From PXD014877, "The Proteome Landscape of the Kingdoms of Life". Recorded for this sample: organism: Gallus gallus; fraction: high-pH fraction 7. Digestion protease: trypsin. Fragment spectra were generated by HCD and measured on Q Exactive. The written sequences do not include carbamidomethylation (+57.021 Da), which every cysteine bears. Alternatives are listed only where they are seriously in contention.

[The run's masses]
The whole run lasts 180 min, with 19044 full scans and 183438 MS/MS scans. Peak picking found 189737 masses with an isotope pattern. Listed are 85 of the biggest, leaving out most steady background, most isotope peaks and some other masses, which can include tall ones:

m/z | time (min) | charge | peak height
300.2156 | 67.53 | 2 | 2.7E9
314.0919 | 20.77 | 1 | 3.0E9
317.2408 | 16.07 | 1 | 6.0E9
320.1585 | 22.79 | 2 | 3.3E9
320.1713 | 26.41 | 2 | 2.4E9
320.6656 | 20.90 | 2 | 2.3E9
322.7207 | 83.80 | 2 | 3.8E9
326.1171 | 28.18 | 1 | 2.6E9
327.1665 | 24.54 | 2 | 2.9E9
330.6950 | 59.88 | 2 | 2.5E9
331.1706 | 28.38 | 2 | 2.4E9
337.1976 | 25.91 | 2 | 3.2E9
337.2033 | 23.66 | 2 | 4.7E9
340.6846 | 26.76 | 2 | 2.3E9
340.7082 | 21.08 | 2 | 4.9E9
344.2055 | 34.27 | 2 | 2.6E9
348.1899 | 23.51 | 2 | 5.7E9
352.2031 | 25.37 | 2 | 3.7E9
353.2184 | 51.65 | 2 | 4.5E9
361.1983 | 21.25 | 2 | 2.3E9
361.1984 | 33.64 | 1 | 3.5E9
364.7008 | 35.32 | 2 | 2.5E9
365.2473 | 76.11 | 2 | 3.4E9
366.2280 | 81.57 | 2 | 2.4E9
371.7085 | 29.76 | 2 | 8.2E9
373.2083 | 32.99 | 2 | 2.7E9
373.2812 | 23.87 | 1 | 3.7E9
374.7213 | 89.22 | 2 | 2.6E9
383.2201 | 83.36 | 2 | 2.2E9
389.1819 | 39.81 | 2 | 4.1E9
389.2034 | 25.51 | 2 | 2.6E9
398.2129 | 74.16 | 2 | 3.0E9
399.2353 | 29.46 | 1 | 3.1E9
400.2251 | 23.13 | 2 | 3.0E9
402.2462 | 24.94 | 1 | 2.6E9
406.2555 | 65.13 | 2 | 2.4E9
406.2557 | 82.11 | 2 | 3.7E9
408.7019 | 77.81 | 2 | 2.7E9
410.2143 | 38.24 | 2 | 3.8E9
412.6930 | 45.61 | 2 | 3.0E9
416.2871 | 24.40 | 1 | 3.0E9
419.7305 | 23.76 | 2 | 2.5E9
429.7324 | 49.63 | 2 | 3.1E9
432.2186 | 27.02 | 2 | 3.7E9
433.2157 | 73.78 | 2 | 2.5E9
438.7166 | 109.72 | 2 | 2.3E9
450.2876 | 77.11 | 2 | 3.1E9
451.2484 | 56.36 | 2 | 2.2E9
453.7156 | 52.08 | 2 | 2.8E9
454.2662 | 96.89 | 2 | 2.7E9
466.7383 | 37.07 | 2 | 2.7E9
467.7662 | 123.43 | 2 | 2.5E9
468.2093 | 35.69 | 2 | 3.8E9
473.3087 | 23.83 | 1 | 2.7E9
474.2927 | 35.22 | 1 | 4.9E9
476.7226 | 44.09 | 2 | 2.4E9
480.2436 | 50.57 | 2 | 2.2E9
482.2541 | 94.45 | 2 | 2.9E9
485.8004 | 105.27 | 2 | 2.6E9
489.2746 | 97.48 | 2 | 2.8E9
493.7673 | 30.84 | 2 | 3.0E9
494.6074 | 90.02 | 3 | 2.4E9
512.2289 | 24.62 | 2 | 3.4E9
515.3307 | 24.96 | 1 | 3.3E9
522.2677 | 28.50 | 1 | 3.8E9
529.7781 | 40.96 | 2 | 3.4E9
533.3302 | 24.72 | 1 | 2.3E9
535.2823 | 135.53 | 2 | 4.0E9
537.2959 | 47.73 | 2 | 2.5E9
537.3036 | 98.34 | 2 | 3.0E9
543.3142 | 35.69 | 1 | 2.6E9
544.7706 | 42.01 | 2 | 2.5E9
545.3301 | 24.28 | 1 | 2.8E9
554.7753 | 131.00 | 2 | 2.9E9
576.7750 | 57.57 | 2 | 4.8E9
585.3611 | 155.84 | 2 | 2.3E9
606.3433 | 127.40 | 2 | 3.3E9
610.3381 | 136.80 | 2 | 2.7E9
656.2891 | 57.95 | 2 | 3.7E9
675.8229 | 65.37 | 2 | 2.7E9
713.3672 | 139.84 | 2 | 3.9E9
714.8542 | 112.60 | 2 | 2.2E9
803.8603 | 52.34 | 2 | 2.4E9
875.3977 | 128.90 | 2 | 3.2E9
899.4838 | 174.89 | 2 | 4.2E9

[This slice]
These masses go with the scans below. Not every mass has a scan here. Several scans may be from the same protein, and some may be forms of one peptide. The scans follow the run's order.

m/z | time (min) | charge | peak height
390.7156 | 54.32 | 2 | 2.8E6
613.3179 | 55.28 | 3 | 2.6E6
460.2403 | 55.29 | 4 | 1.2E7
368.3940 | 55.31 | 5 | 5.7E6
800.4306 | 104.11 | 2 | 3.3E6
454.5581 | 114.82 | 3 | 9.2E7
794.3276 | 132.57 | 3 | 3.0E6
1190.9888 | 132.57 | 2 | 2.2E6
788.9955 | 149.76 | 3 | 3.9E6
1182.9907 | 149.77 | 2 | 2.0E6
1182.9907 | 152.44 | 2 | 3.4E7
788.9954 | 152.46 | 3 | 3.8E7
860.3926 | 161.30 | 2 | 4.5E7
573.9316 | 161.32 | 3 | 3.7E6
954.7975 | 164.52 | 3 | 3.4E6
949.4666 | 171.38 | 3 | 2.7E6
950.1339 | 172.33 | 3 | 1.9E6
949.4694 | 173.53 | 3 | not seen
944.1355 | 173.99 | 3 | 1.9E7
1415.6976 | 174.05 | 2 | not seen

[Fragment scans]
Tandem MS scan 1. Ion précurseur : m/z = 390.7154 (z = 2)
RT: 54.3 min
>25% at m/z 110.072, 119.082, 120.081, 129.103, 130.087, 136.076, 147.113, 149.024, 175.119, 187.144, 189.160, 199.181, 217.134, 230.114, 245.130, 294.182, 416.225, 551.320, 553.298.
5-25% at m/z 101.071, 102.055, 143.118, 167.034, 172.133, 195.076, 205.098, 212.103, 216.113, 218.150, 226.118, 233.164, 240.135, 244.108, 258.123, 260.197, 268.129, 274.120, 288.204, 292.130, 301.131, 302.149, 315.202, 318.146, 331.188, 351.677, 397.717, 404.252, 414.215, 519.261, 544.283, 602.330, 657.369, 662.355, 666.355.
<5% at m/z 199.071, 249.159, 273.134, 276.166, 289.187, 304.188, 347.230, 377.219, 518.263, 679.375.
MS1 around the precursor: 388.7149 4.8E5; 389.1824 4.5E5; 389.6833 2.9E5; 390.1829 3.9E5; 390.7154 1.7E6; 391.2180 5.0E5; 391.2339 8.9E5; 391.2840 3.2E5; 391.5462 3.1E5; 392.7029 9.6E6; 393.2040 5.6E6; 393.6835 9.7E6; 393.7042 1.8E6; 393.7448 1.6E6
Candidate peptides:
1. TQGFSIK (uncertain, 40%)
2. TQFGSLK (outside chance, 35%)
Another sequence also explains some of the peaks.
Marked peaks, taking the likeliest candidate: 147.113 y1+, 260.197 y2+, 347.230 y3+, 551.320 y5+, 276.166 y5++, 679.375 y6+, 230.114 b2+, 129.103 y1-H2O+, 130.087 y1-NH3+, 662.355 y6-NH3+, 331.188 y6-H2O++, 212.103 b2-H2O+, 274.120 internal GFS-H2O, 292.130 internal GFS, 101.071 immonium Q, 120.081 immonium F

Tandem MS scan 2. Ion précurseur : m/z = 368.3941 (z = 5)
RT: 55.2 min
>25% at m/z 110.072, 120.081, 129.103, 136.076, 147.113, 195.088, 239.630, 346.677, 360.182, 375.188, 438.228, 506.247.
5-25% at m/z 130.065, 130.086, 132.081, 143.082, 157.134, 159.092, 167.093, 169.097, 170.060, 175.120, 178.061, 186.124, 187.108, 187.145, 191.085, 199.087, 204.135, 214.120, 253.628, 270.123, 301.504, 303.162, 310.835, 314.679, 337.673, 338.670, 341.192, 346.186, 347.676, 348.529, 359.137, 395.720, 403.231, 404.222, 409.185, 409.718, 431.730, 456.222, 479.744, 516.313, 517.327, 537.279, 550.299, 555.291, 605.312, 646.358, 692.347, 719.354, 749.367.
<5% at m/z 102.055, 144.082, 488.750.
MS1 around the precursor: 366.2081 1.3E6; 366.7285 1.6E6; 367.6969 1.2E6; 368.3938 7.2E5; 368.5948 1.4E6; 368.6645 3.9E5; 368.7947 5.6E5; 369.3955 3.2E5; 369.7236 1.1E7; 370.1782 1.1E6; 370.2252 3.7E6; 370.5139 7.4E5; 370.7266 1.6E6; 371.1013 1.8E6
Candidate peptides:
1. DRPHVNVGTIGHVDHGK (secure, 99%)
Protein: Elongation factor Tu (TUFM, A0A1X9WEL5)
Marked peaks: 147.113 y1+, 204.135 y2+, 341.192 y3+, 456.222 y4+, 555.291 y5+, 692.347 y6+, 346.677 y6++, 749.367 y7+, 375.188 y7++, 431.730 y8++, 506.247 b4+, 253.628 b4++, 605.312 b5+, 303.162 b5++, 719.354 b6+, 360.182 b6++, 409.718 b7++, 438.228 b8++, 488.750 b9++, 129.103 y1-H2O+, 130.086 y1-NH3+, 186.124 y2-H2O+, 187.108 y2-NH3+, 537.279 y5-H2O+, 337.673 y6-H2O++, 479.744 b9-H2O++, 167.093 internal GH-CO, 195.088 internal GH, 214.120 internal VN, 409.185 internal GHVD, 110.072 immonium H

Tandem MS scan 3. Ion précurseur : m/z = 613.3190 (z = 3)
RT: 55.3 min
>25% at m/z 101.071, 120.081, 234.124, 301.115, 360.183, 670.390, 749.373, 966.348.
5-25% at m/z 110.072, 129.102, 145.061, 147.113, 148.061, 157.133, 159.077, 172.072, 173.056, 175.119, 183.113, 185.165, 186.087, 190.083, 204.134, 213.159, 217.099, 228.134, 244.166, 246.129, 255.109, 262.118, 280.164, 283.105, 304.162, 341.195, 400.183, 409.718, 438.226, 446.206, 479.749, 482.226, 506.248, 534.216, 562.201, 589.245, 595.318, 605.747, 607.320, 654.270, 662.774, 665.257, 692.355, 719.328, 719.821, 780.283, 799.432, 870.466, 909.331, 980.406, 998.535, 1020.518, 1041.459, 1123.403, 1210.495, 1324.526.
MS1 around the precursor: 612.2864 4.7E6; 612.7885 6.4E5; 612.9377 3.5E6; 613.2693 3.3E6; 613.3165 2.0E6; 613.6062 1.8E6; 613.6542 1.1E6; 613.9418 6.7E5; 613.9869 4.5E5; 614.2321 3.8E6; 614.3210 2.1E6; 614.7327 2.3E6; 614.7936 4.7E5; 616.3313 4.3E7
Same neutral mass as scan 2, at another charge and at about the same time. The peaks in common include scan 2's b6++, b7++, b8++, y1+, y2+, y3+, y6+ and y7+.
Candidate peptides:
1. DRPHVNVGTIGHVDHGK (secure, 99%)
Protein: Elongation factor Tu (TUFM, A0A1X9WEL5)
Marked peaks: 147.113 y1+, 204.134 y2+, 341.195 y3+, 692.355 y6+, 749.373 y7+, 1020.518 y10+, 506.248 b4+, 360.183 b6++, 409.718 b7++, 438.226 b8++, 129.102 y1-H2O+, 255.109 b2-NH3+, 479.749 b9-H2O++, 607.320 precursor-H2O+++, 110.072 immonium H
Apparently also in the isolation window: DGQVINETSQHHDDLE (3+, m/z 612.94): 148.061 y1+, 173.056 b2+, 301.115 b3+, 400.183 b4+, 980.406 y8+, 1210.495 y10+

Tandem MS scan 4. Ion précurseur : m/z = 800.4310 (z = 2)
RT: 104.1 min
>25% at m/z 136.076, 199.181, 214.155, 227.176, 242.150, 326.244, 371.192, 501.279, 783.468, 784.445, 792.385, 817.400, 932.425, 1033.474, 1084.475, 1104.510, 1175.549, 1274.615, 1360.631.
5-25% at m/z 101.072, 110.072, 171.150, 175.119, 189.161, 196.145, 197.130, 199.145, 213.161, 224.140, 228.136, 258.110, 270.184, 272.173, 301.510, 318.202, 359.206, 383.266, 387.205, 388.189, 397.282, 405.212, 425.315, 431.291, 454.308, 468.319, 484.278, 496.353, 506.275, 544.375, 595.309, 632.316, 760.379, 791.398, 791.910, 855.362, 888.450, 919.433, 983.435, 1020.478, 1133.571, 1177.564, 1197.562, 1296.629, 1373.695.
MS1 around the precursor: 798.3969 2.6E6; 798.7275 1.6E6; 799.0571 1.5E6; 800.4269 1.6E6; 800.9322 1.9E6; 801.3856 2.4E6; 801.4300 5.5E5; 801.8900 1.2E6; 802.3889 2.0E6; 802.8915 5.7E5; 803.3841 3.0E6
Candidate peptides:
1. ILVVAATDGQMPQTR (secure, 98%)
Protein: Elongation factor Tu (TUFM, A0A1X9WEL5) (or a close relative)
Marked peaks: 175.119 y1+, 501.279 y4+, 632.316 y5+, 760.379 y6+, 817.400 y7+, 932.425 y8+, 1033.474 y9+, 1104.510 y10+, 1175.549 y11+, 1274.615 y12+, 1373.695 y13+, 227.176 b2+, 326.244 b3+, 425.315 b4+, 496.353 b5+, 783.468 b8+, 199.181 a2+, 791.910 precursor-NH3++, 171.150 internal VV-CO, 199.145 internal VV, 213.161 internal LV, 242.150 internal VAA, 270.184 internal VVA, 383.266 internal LVVA, 101.072 immonium Q

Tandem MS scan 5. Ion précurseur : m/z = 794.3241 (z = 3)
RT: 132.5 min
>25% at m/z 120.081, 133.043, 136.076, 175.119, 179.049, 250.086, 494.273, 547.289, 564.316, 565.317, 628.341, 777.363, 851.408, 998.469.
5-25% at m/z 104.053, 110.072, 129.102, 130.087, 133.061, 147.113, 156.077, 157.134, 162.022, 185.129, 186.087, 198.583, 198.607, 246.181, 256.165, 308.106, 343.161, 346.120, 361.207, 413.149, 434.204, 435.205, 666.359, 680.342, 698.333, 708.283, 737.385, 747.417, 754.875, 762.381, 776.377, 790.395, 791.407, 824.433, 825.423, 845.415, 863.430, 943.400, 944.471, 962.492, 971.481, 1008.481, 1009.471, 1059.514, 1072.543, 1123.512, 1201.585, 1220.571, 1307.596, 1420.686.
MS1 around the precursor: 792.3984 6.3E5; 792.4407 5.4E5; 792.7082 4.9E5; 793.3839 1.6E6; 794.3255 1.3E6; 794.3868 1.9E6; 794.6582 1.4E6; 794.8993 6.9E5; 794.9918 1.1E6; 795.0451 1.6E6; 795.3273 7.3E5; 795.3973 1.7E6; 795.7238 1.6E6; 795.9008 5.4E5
Candidate peptides:
1. ANCSQFCTTGMDGGM[Oxidation]SIWDVK (secure, 99%)
Protein: Actin related protein 2/3 complex subunit 1B (ARPC1B, A0A8V0ZJA4)
Marked peaks: 147.113 y1+, 246.181 y2+, 361.207 y3+, 547.289 y4+, 747.417 y6+, 1008.481 y9+, 1123.512 y10+, 186.087 b2+, 346.120 b3+, 708.283 b6+, 129.102 y1-H2O+, 130.087 y1-NH3+, 1059.514 y10-CH4SO+, 104.053 immonium M, 120.081 immonium F, 133.043 immonium C(cam)

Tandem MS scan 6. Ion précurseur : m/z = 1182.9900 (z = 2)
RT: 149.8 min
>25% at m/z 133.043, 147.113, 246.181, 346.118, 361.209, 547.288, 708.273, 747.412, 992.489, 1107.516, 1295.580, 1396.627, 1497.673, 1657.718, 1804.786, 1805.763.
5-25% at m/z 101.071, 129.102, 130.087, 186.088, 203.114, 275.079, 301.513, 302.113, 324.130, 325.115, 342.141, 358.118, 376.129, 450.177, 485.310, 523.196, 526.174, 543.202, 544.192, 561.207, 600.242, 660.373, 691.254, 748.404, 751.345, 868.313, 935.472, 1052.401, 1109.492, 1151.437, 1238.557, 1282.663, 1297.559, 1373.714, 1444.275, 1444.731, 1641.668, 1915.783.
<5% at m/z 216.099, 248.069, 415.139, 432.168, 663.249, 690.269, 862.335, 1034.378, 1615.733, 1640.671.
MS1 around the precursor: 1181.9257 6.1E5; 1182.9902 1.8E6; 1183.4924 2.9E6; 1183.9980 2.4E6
Against scan 5, the neutral mass is about 15.99 Da lighter. Recurring here: scan 5's b2+, b3+, b6+, y1+, y2+, y3+, y4+ and y6+. Moved by the same mass: that scan's y9+ to 992.489, y10+ to 1107.516.
Candidate peptides:
1. ANCSQFCTTGMDGGMSIWDVK (secure, 99%)
Protein: Actin related protein 2/3 complex subunit 1B (ARPC1B, A0A8V0ZJA4)
Marked peaks: 147.113 y1+, 246.181 y2+, 361.209 y3+, 547.288 y4+, 660.373 y5+, 747.412 y6+, 935.472 y8+, 992.489 y9+, 1107.516 y10+, 1238.557 y11+, 1295.580 y12+, 1396.627 y13+, 1497.673 y14+, 1657.718 y15+, 1804.786 y16+, 186.088 b2+, 346.118 b3+, 561.207 b5+, 708.273 b6+, 868.313 b7+, 129.102 y1-H2O+, 130.087 y1-NH3+, 1640.671 y15-NH3+, 415.139 b4-H2O+, 543.202 b5-H2O+, 690.269 b6-H2O+, 691.254 b6-NH3+, 1052.401 b9-H2O+, 216.099 internal SQ, 248.069 internal CS, 302.113 internal WD, 358.118 internal CSQ-H2O, 376.129 internal CSQ, 523.196 internal CSQF, 101.071 immonium Q, 133.043 immonium C(cam), 1641.668 y15-NH3+ iso1

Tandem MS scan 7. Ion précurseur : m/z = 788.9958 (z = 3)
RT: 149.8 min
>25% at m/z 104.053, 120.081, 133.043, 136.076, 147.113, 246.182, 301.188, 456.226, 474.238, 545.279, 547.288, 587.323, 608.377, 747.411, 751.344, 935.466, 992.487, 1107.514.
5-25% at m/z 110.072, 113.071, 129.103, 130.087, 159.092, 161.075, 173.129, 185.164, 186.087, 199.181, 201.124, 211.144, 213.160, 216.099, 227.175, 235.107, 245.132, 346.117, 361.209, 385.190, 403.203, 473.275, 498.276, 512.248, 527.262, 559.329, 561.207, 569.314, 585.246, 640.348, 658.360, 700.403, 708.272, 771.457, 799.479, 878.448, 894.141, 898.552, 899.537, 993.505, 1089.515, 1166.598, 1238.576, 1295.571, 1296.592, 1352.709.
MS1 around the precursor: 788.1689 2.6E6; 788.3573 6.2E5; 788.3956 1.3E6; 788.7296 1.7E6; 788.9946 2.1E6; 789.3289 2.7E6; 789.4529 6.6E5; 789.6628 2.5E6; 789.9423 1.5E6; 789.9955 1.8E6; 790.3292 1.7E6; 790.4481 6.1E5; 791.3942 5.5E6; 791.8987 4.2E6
Same neutral mass as scan 6, in a different charge state and at about the same time. The peaks in common include scan 6's y2+, y3+, y4+, y6+, y8+, y9+, y10+ and y12+.
Candidate peptides:
1. ANCSQFCTTGMDGGMSIWDVK (secure, 99%)
Protein: Actin related protein 2/3 complex subunit 1B (ARPC1B, A0A8V0ZJA4)
Marked peaks: 147.113 y1+, 246.182 y2+, 361.209 y3+, 547.288 y4+, 747.411 y6+, 878.448 y7+, 935.466 y8+, 992.487 y9+, 1107.514 y10+, 1295.571 y12+, 186.087 b2+, 346.117 b3+, 561.207 b5+, 708.272 b6+, 129.103 y1-H2O+, 130.087 y1-NH3+, 1089.515 y10-H2O+, 173.129 internal SI-CO, 201.124 internal SI, 216.099 internal SQ, 104.053 immonium M, 120.081 immonium F, 133.043 immonium C(cam), 159.092 immonium W

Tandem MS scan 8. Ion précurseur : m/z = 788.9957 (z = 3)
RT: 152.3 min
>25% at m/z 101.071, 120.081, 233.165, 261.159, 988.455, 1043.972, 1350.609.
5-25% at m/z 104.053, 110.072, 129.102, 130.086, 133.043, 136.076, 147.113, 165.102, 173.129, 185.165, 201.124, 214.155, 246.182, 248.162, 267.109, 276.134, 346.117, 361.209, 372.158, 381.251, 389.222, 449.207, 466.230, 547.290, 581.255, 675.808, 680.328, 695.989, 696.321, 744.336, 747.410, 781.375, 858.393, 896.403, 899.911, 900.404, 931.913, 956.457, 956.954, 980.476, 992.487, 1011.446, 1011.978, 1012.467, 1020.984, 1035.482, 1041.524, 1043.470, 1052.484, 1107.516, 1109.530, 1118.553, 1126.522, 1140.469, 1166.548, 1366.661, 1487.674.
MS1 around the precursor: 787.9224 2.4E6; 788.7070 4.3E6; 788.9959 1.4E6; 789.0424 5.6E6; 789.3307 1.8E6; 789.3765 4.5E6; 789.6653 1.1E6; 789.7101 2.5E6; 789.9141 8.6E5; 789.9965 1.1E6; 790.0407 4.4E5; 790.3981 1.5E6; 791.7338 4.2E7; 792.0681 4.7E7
Same neutral mass as scan 6, in a different charge state, but 3 min later. Shared peaks include scan 6's b3+, y1+, y2+, y3+, y4+, y6+, y9+ and y10+.
Candidate peptides:
1. ANCSQFCTTGMDGGMSIWDVK (probable, 90%)
Protein: Actin related protein 2/3 complex subunit 1B (ARPC1B, A0A8V0ZJA4)
Marked peaks: 147.113 y1+, 246.182 y2+, 361.209 y3+, 547.290 y4+, 747.410 y6+, 992.487 y9+, 1107.516 y10+, 346.117 b3+, 129.102 y1-H2O+, 130.086 y1-NH3+, 101.071 immonium Q, 104.053 immonium M, 120.081 immonium F, 133.043 immonium C(cam)

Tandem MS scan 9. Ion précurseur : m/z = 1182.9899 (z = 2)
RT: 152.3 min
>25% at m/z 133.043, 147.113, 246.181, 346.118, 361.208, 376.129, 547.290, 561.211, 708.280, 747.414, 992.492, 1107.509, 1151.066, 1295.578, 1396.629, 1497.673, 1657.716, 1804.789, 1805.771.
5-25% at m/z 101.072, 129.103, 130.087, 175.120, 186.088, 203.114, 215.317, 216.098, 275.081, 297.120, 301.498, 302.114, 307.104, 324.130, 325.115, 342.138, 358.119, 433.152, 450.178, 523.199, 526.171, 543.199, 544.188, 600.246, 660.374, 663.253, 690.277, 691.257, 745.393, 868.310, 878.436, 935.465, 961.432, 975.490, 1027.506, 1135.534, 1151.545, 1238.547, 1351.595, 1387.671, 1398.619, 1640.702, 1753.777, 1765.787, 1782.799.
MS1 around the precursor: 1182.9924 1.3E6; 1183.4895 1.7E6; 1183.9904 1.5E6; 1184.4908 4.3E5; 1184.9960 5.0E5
The same neutral mass as scan 8, in a different charge state and at about the same time. Shared peaks include that scan's b3+, y1+, y2+, y3+, y4+, y6+, y9+ and y10+.
Candidate peptides:
1. ANCSQFCTTGMDGGMSIWDVK (secure, 99%)
Protein: Actin related protein 2/3 complex subunit 1B (ARPC1B, A0A8V0ZJA4)
Marked peaks: 147.113 y1+, 246.181 y2+, 361.208 y3+, 547.290 y4+, 660.374 y5+, 747.414 y6+, 878.436 y7+, 935.465 y8+, 992.492 y9+, 1107.509 y10+, 1238.547 y11+, 1295.578 y12+, 1396.629 y13+, 1497.673 y14+, 1657.716 y15+, 1804.789 y16+, 186.088 b2+, 346.118 b3+, 433.152 b4+, 561.211 b5+, 708.280 b6+, 868.310 b7+, 129.103 y1-H2O+, 130.087 y1-NH3+, 1640.702 y15-NH3+, 543.199 b5-H2O+, 544.188 b5-NH3+, 690.277 b6-H2O+, 691.257 b6-NH3+, 216.098 internal SQ, 275.081 internal NC, 302.114 internal WD, 358.119 internal CSQ-H2O, 376.129 internal CSQ, 523.199 internal CSQF, 101.072 immonium Q, 133.043 immonium C(cam)

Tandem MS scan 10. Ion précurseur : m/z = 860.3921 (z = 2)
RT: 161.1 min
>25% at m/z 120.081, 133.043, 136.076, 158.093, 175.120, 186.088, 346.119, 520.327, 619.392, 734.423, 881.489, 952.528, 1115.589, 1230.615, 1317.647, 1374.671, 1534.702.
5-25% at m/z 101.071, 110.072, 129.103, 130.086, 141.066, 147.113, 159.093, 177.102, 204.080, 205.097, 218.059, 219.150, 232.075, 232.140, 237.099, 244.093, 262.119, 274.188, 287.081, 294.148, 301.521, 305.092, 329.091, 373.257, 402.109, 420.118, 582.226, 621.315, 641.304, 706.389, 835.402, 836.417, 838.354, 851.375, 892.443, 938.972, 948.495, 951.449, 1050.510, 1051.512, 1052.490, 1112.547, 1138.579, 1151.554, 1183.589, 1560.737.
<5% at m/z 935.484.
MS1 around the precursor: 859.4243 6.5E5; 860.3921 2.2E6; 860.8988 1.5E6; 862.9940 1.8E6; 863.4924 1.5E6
Candidate peptides:
1. NACGSDYAFDVFVVR (secure, 99%)
Protein: NADH:ubiquinone oxidoreductase core subunit V1 (NDUFV1, A0A8V0ZN13)
Marked peaks: 175.120 y1+, 274.188 y2+, 373.257 y3+, 520.327 y4+, 619.392 y5+, 734.423 y6+, 881.489 y7+, 952.528 y8+, 1115.589 y9+, 1230.615 y10+, 1317.647 y11+, 1374.671 y12+, 1534.702 y13+, 186.088 b2+, 346.119 b3+, 329.091 b3-NH3+, 158.093 a2+, 204.080 internal AC-CO, 218.059 internal CG, 232.075 internal AC, 287.081 internal CGS-H2O, 305.092 internal CGS, 420.118 internal CGSD, 120.081 immonium F, 133.043 immonium C(cam), 136.076 immonium Y

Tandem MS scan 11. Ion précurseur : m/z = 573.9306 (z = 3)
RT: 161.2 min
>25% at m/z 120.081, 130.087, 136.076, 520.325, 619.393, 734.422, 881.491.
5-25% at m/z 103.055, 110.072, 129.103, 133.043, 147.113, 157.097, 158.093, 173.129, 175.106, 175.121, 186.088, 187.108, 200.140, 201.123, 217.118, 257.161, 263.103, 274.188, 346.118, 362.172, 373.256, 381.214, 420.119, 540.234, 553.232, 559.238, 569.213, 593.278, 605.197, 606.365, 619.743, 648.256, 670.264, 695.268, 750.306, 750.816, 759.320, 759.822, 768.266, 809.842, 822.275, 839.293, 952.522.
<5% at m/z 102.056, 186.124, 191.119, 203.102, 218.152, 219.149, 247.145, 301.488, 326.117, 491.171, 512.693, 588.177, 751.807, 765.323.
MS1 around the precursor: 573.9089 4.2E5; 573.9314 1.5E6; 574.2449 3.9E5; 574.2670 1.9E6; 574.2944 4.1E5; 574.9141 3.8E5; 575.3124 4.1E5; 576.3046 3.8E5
The same neutral mass as scan 10, at another charge and at about the same time. Shared peaks include scan 10's y1+, y2+, y3+, y4+, y5+, y6+, y7+ and y8+.
Candidate peptides:
1. NACGSDYAFDVFVVR (secure, 99%)
Protein: NADH:ubiquinone oxidoreductase core subunit V1 (NDUFV1, A0A8V0ZN13)
Marked peaks: 175.121 y1+, 274.188 y2+, 373.256 y3+, 520.325 y4+, 619.393 y5+, 734.422 y6+, 881.491 y7+, 952.522 y8+, 186.088 b2+, 346.118 b3+, 605.197 b6+, 768.266 b7+, 839.293 b8+, 257.161 y2-NH3+, 588.177 b6-NH3+, 822.275 b8-NH3+, 158.093 a2+, 219.149 internal VF-CO, 247.145 internal VF, 263.103 internal FD, 362.172 internal FDV, 420.119 internal CGSD, 120.081 immonium F, 133.043 immonium C(cam), 136.076 immonium Y

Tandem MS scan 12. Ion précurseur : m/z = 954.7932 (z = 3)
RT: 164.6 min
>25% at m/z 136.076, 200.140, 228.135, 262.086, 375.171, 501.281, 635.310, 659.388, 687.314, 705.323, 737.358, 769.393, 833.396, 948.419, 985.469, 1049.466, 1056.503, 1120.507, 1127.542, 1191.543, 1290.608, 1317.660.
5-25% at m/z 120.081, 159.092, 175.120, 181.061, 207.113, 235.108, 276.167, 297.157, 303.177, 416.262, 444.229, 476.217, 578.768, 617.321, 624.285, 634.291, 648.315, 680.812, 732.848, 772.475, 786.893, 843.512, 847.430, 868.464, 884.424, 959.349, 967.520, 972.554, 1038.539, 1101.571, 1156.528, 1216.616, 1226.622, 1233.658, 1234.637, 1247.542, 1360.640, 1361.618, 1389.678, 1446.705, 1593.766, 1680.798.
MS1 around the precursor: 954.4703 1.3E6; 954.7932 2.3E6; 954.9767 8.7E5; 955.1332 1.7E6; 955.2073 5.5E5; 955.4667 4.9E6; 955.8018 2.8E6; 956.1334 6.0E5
Candidate peptides:
1. NM[Oxidation]ITGTAPLDGCILVVAATDGQM[Oxidation]PQTR (probable, 90%)
Protein: Elongation factor Tu (TUFM, A0A1X9WEL5)
Marked peaks: 175.120 y1+, 276.167 y2+, 501.281 y4+, 648.315 y5+, 833.396 y7+, 948.419 y8+, 1049.466 y9+, 1120.507 y10+, 1191.543 y11+, 1290.608 y12+, 1389.678 y13+, 262.086 b2+, 375.171 b3+, 476.217 b4+, 634.291 b6+, 705.323 b7+, 1247.542 b12+, 1360.640 b13+, 769.393 y7-CH4SO+, 884.424 y8-CH4SO+, 985.469 y9-CH4SO+, 1056.503 y10-CH4SO+, 1127.542 y11-CH4SO+, 1226.622 y12-CH4SO+, 687.314 b7-H2O+, 444.229 internal GCIL

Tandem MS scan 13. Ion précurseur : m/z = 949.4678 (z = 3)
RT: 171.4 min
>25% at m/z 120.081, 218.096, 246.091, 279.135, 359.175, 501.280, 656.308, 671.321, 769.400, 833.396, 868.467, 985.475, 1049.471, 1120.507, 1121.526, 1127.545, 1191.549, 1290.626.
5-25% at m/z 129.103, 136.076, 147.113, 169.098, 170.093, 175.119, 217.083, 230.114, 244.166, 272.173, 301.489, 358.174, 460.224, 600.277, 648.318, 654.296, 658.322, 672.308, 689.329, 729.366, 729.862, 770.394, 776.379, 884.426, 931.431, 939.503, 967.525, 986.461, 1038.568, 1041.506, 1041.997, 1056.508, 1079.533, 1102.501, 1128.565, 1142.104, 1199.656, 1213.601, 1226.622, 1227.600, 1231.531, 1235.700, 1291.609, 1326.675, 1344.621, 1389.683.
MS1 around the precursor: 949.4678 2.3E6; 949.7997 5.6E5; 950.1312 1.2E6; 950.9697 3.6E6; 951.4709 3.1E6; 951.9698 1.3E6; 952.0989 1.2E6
Against scan 12, the neutral mass is about 15.98 Da lighter. The peaks in common include that scan's y4+, y5+, y7+, y9+, y10+, y11+, y12+ and y13+.
Candidate peptides:
1. NMITGTAPLDGCILVVAATDGQM[Oxidation]PQTR (secure, 99%)
Protein: Elongation factor Tu (TUFM, A0A1X9WEL5)
Marked peaks: 175.119 y1+, 501.280 y4+, 648.318 y5+, 776.379 y6+, 833.396 y7+, 1049.471 y9+, 1120.507 y10+, 1191.549 y11+, 1290.626 y12+, 1389.683 y13+, 1079.533 y20++, 246.091 b2+, 359.175 b3+, 460.224 b4+, 689.329 b7+, 1344.621 b13+, 769.400 y7-CH4SO+, 884.426 y8-CH4SO+, 985.475 y9-CH4SO+, 1056.508 y10-CH4SO+, 1102.501 y10-H2O+, 1127.545 y11-CH4SO+, 1226.622 y12-CH4SO+, 600.277 b6-H2O+, 671.321 b7-H2O+, 672.308 b7-NH3+, 218.096 a2+, 169.098 internal AP, 217.083 internal TD, 230.114 internal QT, 656.308 internal PLDGCI

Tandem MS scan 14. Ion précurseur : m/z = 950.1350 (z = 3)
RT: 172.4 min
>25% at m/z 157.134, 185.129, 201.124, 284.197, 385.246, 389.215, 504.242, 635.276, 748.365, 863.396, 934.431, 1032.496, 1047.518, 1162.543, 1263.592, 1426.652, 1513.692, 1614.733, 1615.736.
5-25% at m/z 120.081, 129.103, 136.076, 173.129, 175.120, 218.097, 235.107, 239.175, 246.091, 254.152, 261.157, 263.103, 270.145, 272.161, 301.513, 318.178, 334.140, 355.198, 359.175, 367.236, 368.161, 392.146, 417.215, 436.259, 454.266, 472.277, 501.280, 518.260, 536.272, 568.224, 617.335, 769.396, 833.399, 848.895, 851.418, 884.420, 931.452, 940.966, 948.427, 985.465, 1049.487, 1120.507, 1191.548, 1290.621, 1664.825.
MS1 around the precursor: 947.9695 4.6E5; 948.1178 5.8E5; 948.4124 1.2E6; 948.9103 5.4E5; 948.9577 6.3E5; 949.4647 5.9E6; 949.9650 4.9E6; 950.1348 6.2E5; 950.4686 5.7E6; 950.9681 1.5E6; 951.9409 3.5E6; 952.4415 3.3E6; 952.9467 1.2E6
Candidate peptides:
1. NMITGTAPLDGCILVVAATDGQM[Oxidation]PQTR selected as M+2 (probable, 90%)
Protein: Elongation factor Tu (TUFM, A0A1X9WEL5)
Marked peaks: 175.120 y1+, 501.280 y4+, 833.399 y7+, 948.427 y8+, 1049.487 y9+, 1120.507 y10+, 1191.548 y11+, 1290.621 y12+, 246.091 b2+, 359.175 b3+, 769.396 y7-CH4SO+, 218.097 a2+

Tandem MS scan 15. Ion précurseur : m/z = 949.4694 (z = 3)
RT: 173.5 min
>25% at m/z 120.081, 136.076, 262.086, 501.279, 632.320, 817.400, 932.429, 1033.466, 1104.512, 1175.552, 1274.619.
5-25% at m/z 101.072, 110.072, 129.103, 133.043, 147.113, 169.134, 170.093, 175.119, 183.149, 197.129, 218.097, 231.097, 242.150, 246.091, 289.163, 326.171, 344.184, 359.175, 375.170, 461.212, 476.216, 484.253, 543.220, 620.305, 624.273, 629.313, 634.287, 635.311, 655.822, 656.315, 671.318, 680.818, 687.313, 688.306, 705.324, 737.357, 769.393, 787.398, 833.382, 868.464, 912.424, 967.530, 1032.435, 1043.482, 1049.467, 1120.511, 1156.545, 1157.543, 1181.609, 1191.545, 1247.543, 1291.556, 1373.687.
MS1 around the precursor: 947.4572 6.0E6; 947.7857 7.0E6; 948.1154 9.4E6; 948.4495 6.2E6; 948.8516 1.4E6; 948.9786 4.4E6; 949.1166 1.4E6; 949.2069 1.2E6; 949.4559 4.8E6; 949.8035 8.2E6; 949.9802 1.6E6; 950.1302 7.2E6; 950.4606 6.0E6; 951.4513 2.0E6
Compared with scan 12, the neutral mass is about 15.97 Da lighter. Shared peaks include scan 12's b2+, b3+, b4+, b6+, b7+, b12+, y1+ and y4+. Shifted by that mass: that scan's y8+ to 932.429, y10+ to 1104.512, y11+ to 1175.552, y12+ to 1274.619, y13+ to 1373.687.
Candidate peptides:
1. NM[Oxidation]ITGTAPLDGCILVVAATDGQMPQTR (secure, 99%)
Protein: Elongation factor Tu (TUFM, A0A1X9WEL5)
Marked peaks: 175.119 y1+, 501.279 y4+, 632.320 y5+, 817.400 y7+, 932.429 y8+, 1033.466 y9+, 1104.512 y10+, 1175.552 y11+, 1274.619 y12+, 1373.687 y13+, 262.086 b2+, 375.170 b3+, 476.216 b4+, 634.287 b6+, 705.324 b7+, 1247.543 b12+, 484.253 y4-NH3+, 1157.543 y11-H2O+, 687.313 b7-H2O+, 242.150 internal VAA, 326.171 internal PLD, 101.072 immonium Q, 133.043 immonium C(cam)

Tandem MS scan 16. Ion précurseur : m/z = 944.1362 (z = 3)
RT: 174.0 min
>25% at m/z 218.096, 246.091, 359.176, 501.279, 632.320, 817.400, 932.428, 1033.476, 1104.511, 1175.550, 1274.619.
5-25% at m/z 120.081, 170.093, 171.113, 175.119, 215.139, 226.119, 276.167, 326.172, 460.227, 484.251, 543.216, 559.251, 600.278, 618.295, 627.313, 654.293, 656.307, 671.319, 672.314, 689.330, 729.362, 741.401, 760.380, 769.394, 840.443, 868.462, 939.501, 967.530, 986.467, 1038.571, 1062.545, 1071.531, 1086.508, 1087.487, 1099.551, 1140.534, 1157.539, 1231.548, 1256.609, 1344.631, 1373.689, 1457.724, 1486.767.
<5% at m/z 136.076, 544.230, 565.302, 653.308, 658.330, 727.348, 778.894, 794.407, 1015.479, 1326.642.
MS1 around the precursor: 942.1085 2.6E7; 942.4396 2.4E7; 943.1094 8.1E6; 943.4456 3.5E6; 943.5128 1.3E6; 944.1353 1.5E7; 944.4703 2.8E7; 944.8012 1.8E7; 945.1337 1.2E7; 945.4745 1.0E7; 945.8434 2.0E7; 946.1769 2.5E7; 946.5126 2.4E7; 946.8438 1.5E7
Compared with scan 13, this peptide measures about 15.99 Da lighter. Shared peaks include scan 13's b2+, b3+, b4+, b7+, b13+, y1+ and y4+. Moved by the same mass: that scan's y5+ to 632.320, y6+ to 760.380, y7+ to 817.400, y9+ to 1033.476, y10+ to 1104.511.
Candidate peptides:
1. NMITGTAPLDGCILVVAATDGQMPQTR (secure, 99%)
Protein: Elongation factor Tu (TUFM, A0A1X9WEL5)
Marked peaks: 175.119 y1+, 276.167 y2+, 501.279 y4+, 632.320 y5+, 760.380 y6+, 817.400 y7+, 932.428 y8+, 1033.476 y9+, 1104.511 y10+, 1175.550 y11+, 1274.619 y12+, 1373.689 y13+, 1486.767 y14+, 246.091 b2+, 359.176 b3+, 460.227 b4+, 618.295 b6+, 689.330 b7+, 1231.548 b12+, 1344.631 b13+, 1457.724 b14+, 484.251 y4-NH3+, 1086.508 y10-H2O+, 1087.487 y10-NH3+, 1157.539 y11-H2O+, 1256.609 y12-H2O+, 600.278 b6-H2O+, 671.319 b7-H2O+, 218.096 a2+, 171.113 internal VA, 215.139 internal IT, 226.119 internal PQ, 326.172 internal PLD, 656.307 internal PLDGCI

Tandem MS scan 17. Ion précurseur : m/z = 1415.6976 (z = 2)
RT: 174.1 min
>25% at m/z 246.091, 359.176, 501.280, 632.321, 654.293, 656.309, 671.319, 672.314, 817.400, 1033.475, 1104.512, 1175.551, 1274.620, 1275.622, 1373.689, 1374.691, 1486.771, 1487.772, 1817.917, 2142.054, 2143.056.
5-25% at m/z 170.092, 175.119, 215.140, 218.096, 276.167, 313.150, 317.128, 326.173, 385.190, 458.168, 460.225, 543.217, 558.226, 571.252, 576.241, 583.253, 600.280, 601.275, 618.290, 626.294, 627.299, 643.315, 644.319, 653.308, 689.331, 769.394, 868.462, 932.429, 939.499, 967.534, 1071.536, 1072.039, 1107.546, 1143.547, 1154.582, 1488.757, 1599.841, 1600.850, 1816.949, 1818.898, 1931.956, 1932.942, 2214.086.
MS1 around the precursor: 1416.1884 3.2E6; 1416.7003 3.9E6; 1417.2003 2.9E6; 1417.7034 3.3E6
Same neutral mass as scan 16, in a different charge state and at about the same time. Recurring here: that scan's y7+, y8+, y9+, y10+, y11+, y12+, y13+ and y14+.
Candidate peptides:
1. NMITGTAPLDGCILVVAATDGQMPQTR (secure, 99%)
Protein: Elongation factor Tu (TUFM, A0A1X9WEL5)
Marked peaks: 175.119 y1+, 276.167 y2+, 501.280 y4+, 632.321 y5+, 817.400 y7+, 932.429 y8+, 1033.475 y9+, 1104.512 y10+, 1175.551 y11+, 1274.620 y12+, 1373.689 y13+, 1486.771 y14+, 1071.536 y20++, 246.091 b2+, 359.176 b3+, 460.225 b4+, 618.290 b6+, 689.331 b7+, 600.280 b6-H2O+, 671.319 b7-H2O+, 218.096 a2+, 215.140 internal IT, 317.128 internal GQM, 326.173 internal PLD, 656.309 internal PLDGCI, 1072.039 y20++ iso1, 1275.622 y12+ iso1, 1374.691 y13+ iso1, 1487.772 y14+ iso1

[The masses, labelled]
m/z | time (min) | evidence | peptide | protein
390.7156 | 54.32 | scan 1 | TQGFSIK (only a guess) | -
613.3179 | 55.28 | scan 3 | DRPHVNVGTIGHVDHGK | TUFM
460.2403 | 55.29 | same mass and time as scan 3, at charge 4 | DRPHVNVGTIGHVDHGK | TUFM
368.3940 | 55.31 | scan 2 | DRPHVNVGTIGHVDHGK | TUFM
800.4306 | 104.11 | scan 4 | ILVVAATDGQMPQTR | TUFM (or a close relative)
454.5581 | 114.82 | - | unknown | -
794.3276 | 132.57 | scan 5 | ANCSQFCTTGMDGGM[Oxidation]SIWDVK | ARPC1B
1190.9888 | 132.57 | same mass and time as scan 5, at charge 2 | ANCSQFCTTGMDGGM[Oxidation]SIWDVK | ARPC1B
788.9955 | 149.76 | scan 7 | ANCSQFCTTGMDGGMSIWDVK | ARPC1B
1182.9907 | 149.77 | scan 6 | ANCSQFCTTGMDGGMSIWDVK | ARPC1B
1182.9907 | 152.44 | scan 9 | ANCSQFCTTGMDGGMSIWDVK | ARPC1B
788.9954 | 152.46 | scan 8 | ANCSQFCTTGMDGGMSIWDVK | ARPC1B
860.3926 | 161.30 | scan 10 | NACGSDYAFDVFVVR | NDUFV1
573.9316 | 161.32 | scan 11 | NACGSDYAFDVFVVR | NDUFV1
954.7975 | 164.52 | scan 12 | NM[Oxidation]ITGTAPLDGCILVVAATDGQM[Oxidation]PQTR | TUFM
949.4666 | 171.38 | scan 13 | NMITGTAPLDGCILVVAATDGQM[Oxidation]PQTR | TUFM
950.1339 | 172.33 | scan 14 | NMITGTAPLDGCILVVAATDGQM[Oxidation]PQTR selected as M+2 | TUFM
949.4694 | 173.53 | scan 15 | NM[Oxidation]ITGTAPLDGCILVVAATDGQMPQTR | TUFM
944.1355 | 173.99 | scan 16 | NMITGTAPLDGCILVVAATDGQMPQTR | TUFM
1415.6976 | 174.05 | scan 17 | NMITGTAPLDGCILVVAATDGQMPQTR | TUFM

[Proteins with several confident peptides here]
- Scans 2, 3, 4, 12, 13, 14, 15, 16 and 17: 3 peptides of Elongation factor Tu (TUFM, A0A1X9WEL5). These scans cover residues 35-51 and 117-143 of its 433 residues. 1 of the peptides could also come from a close relative.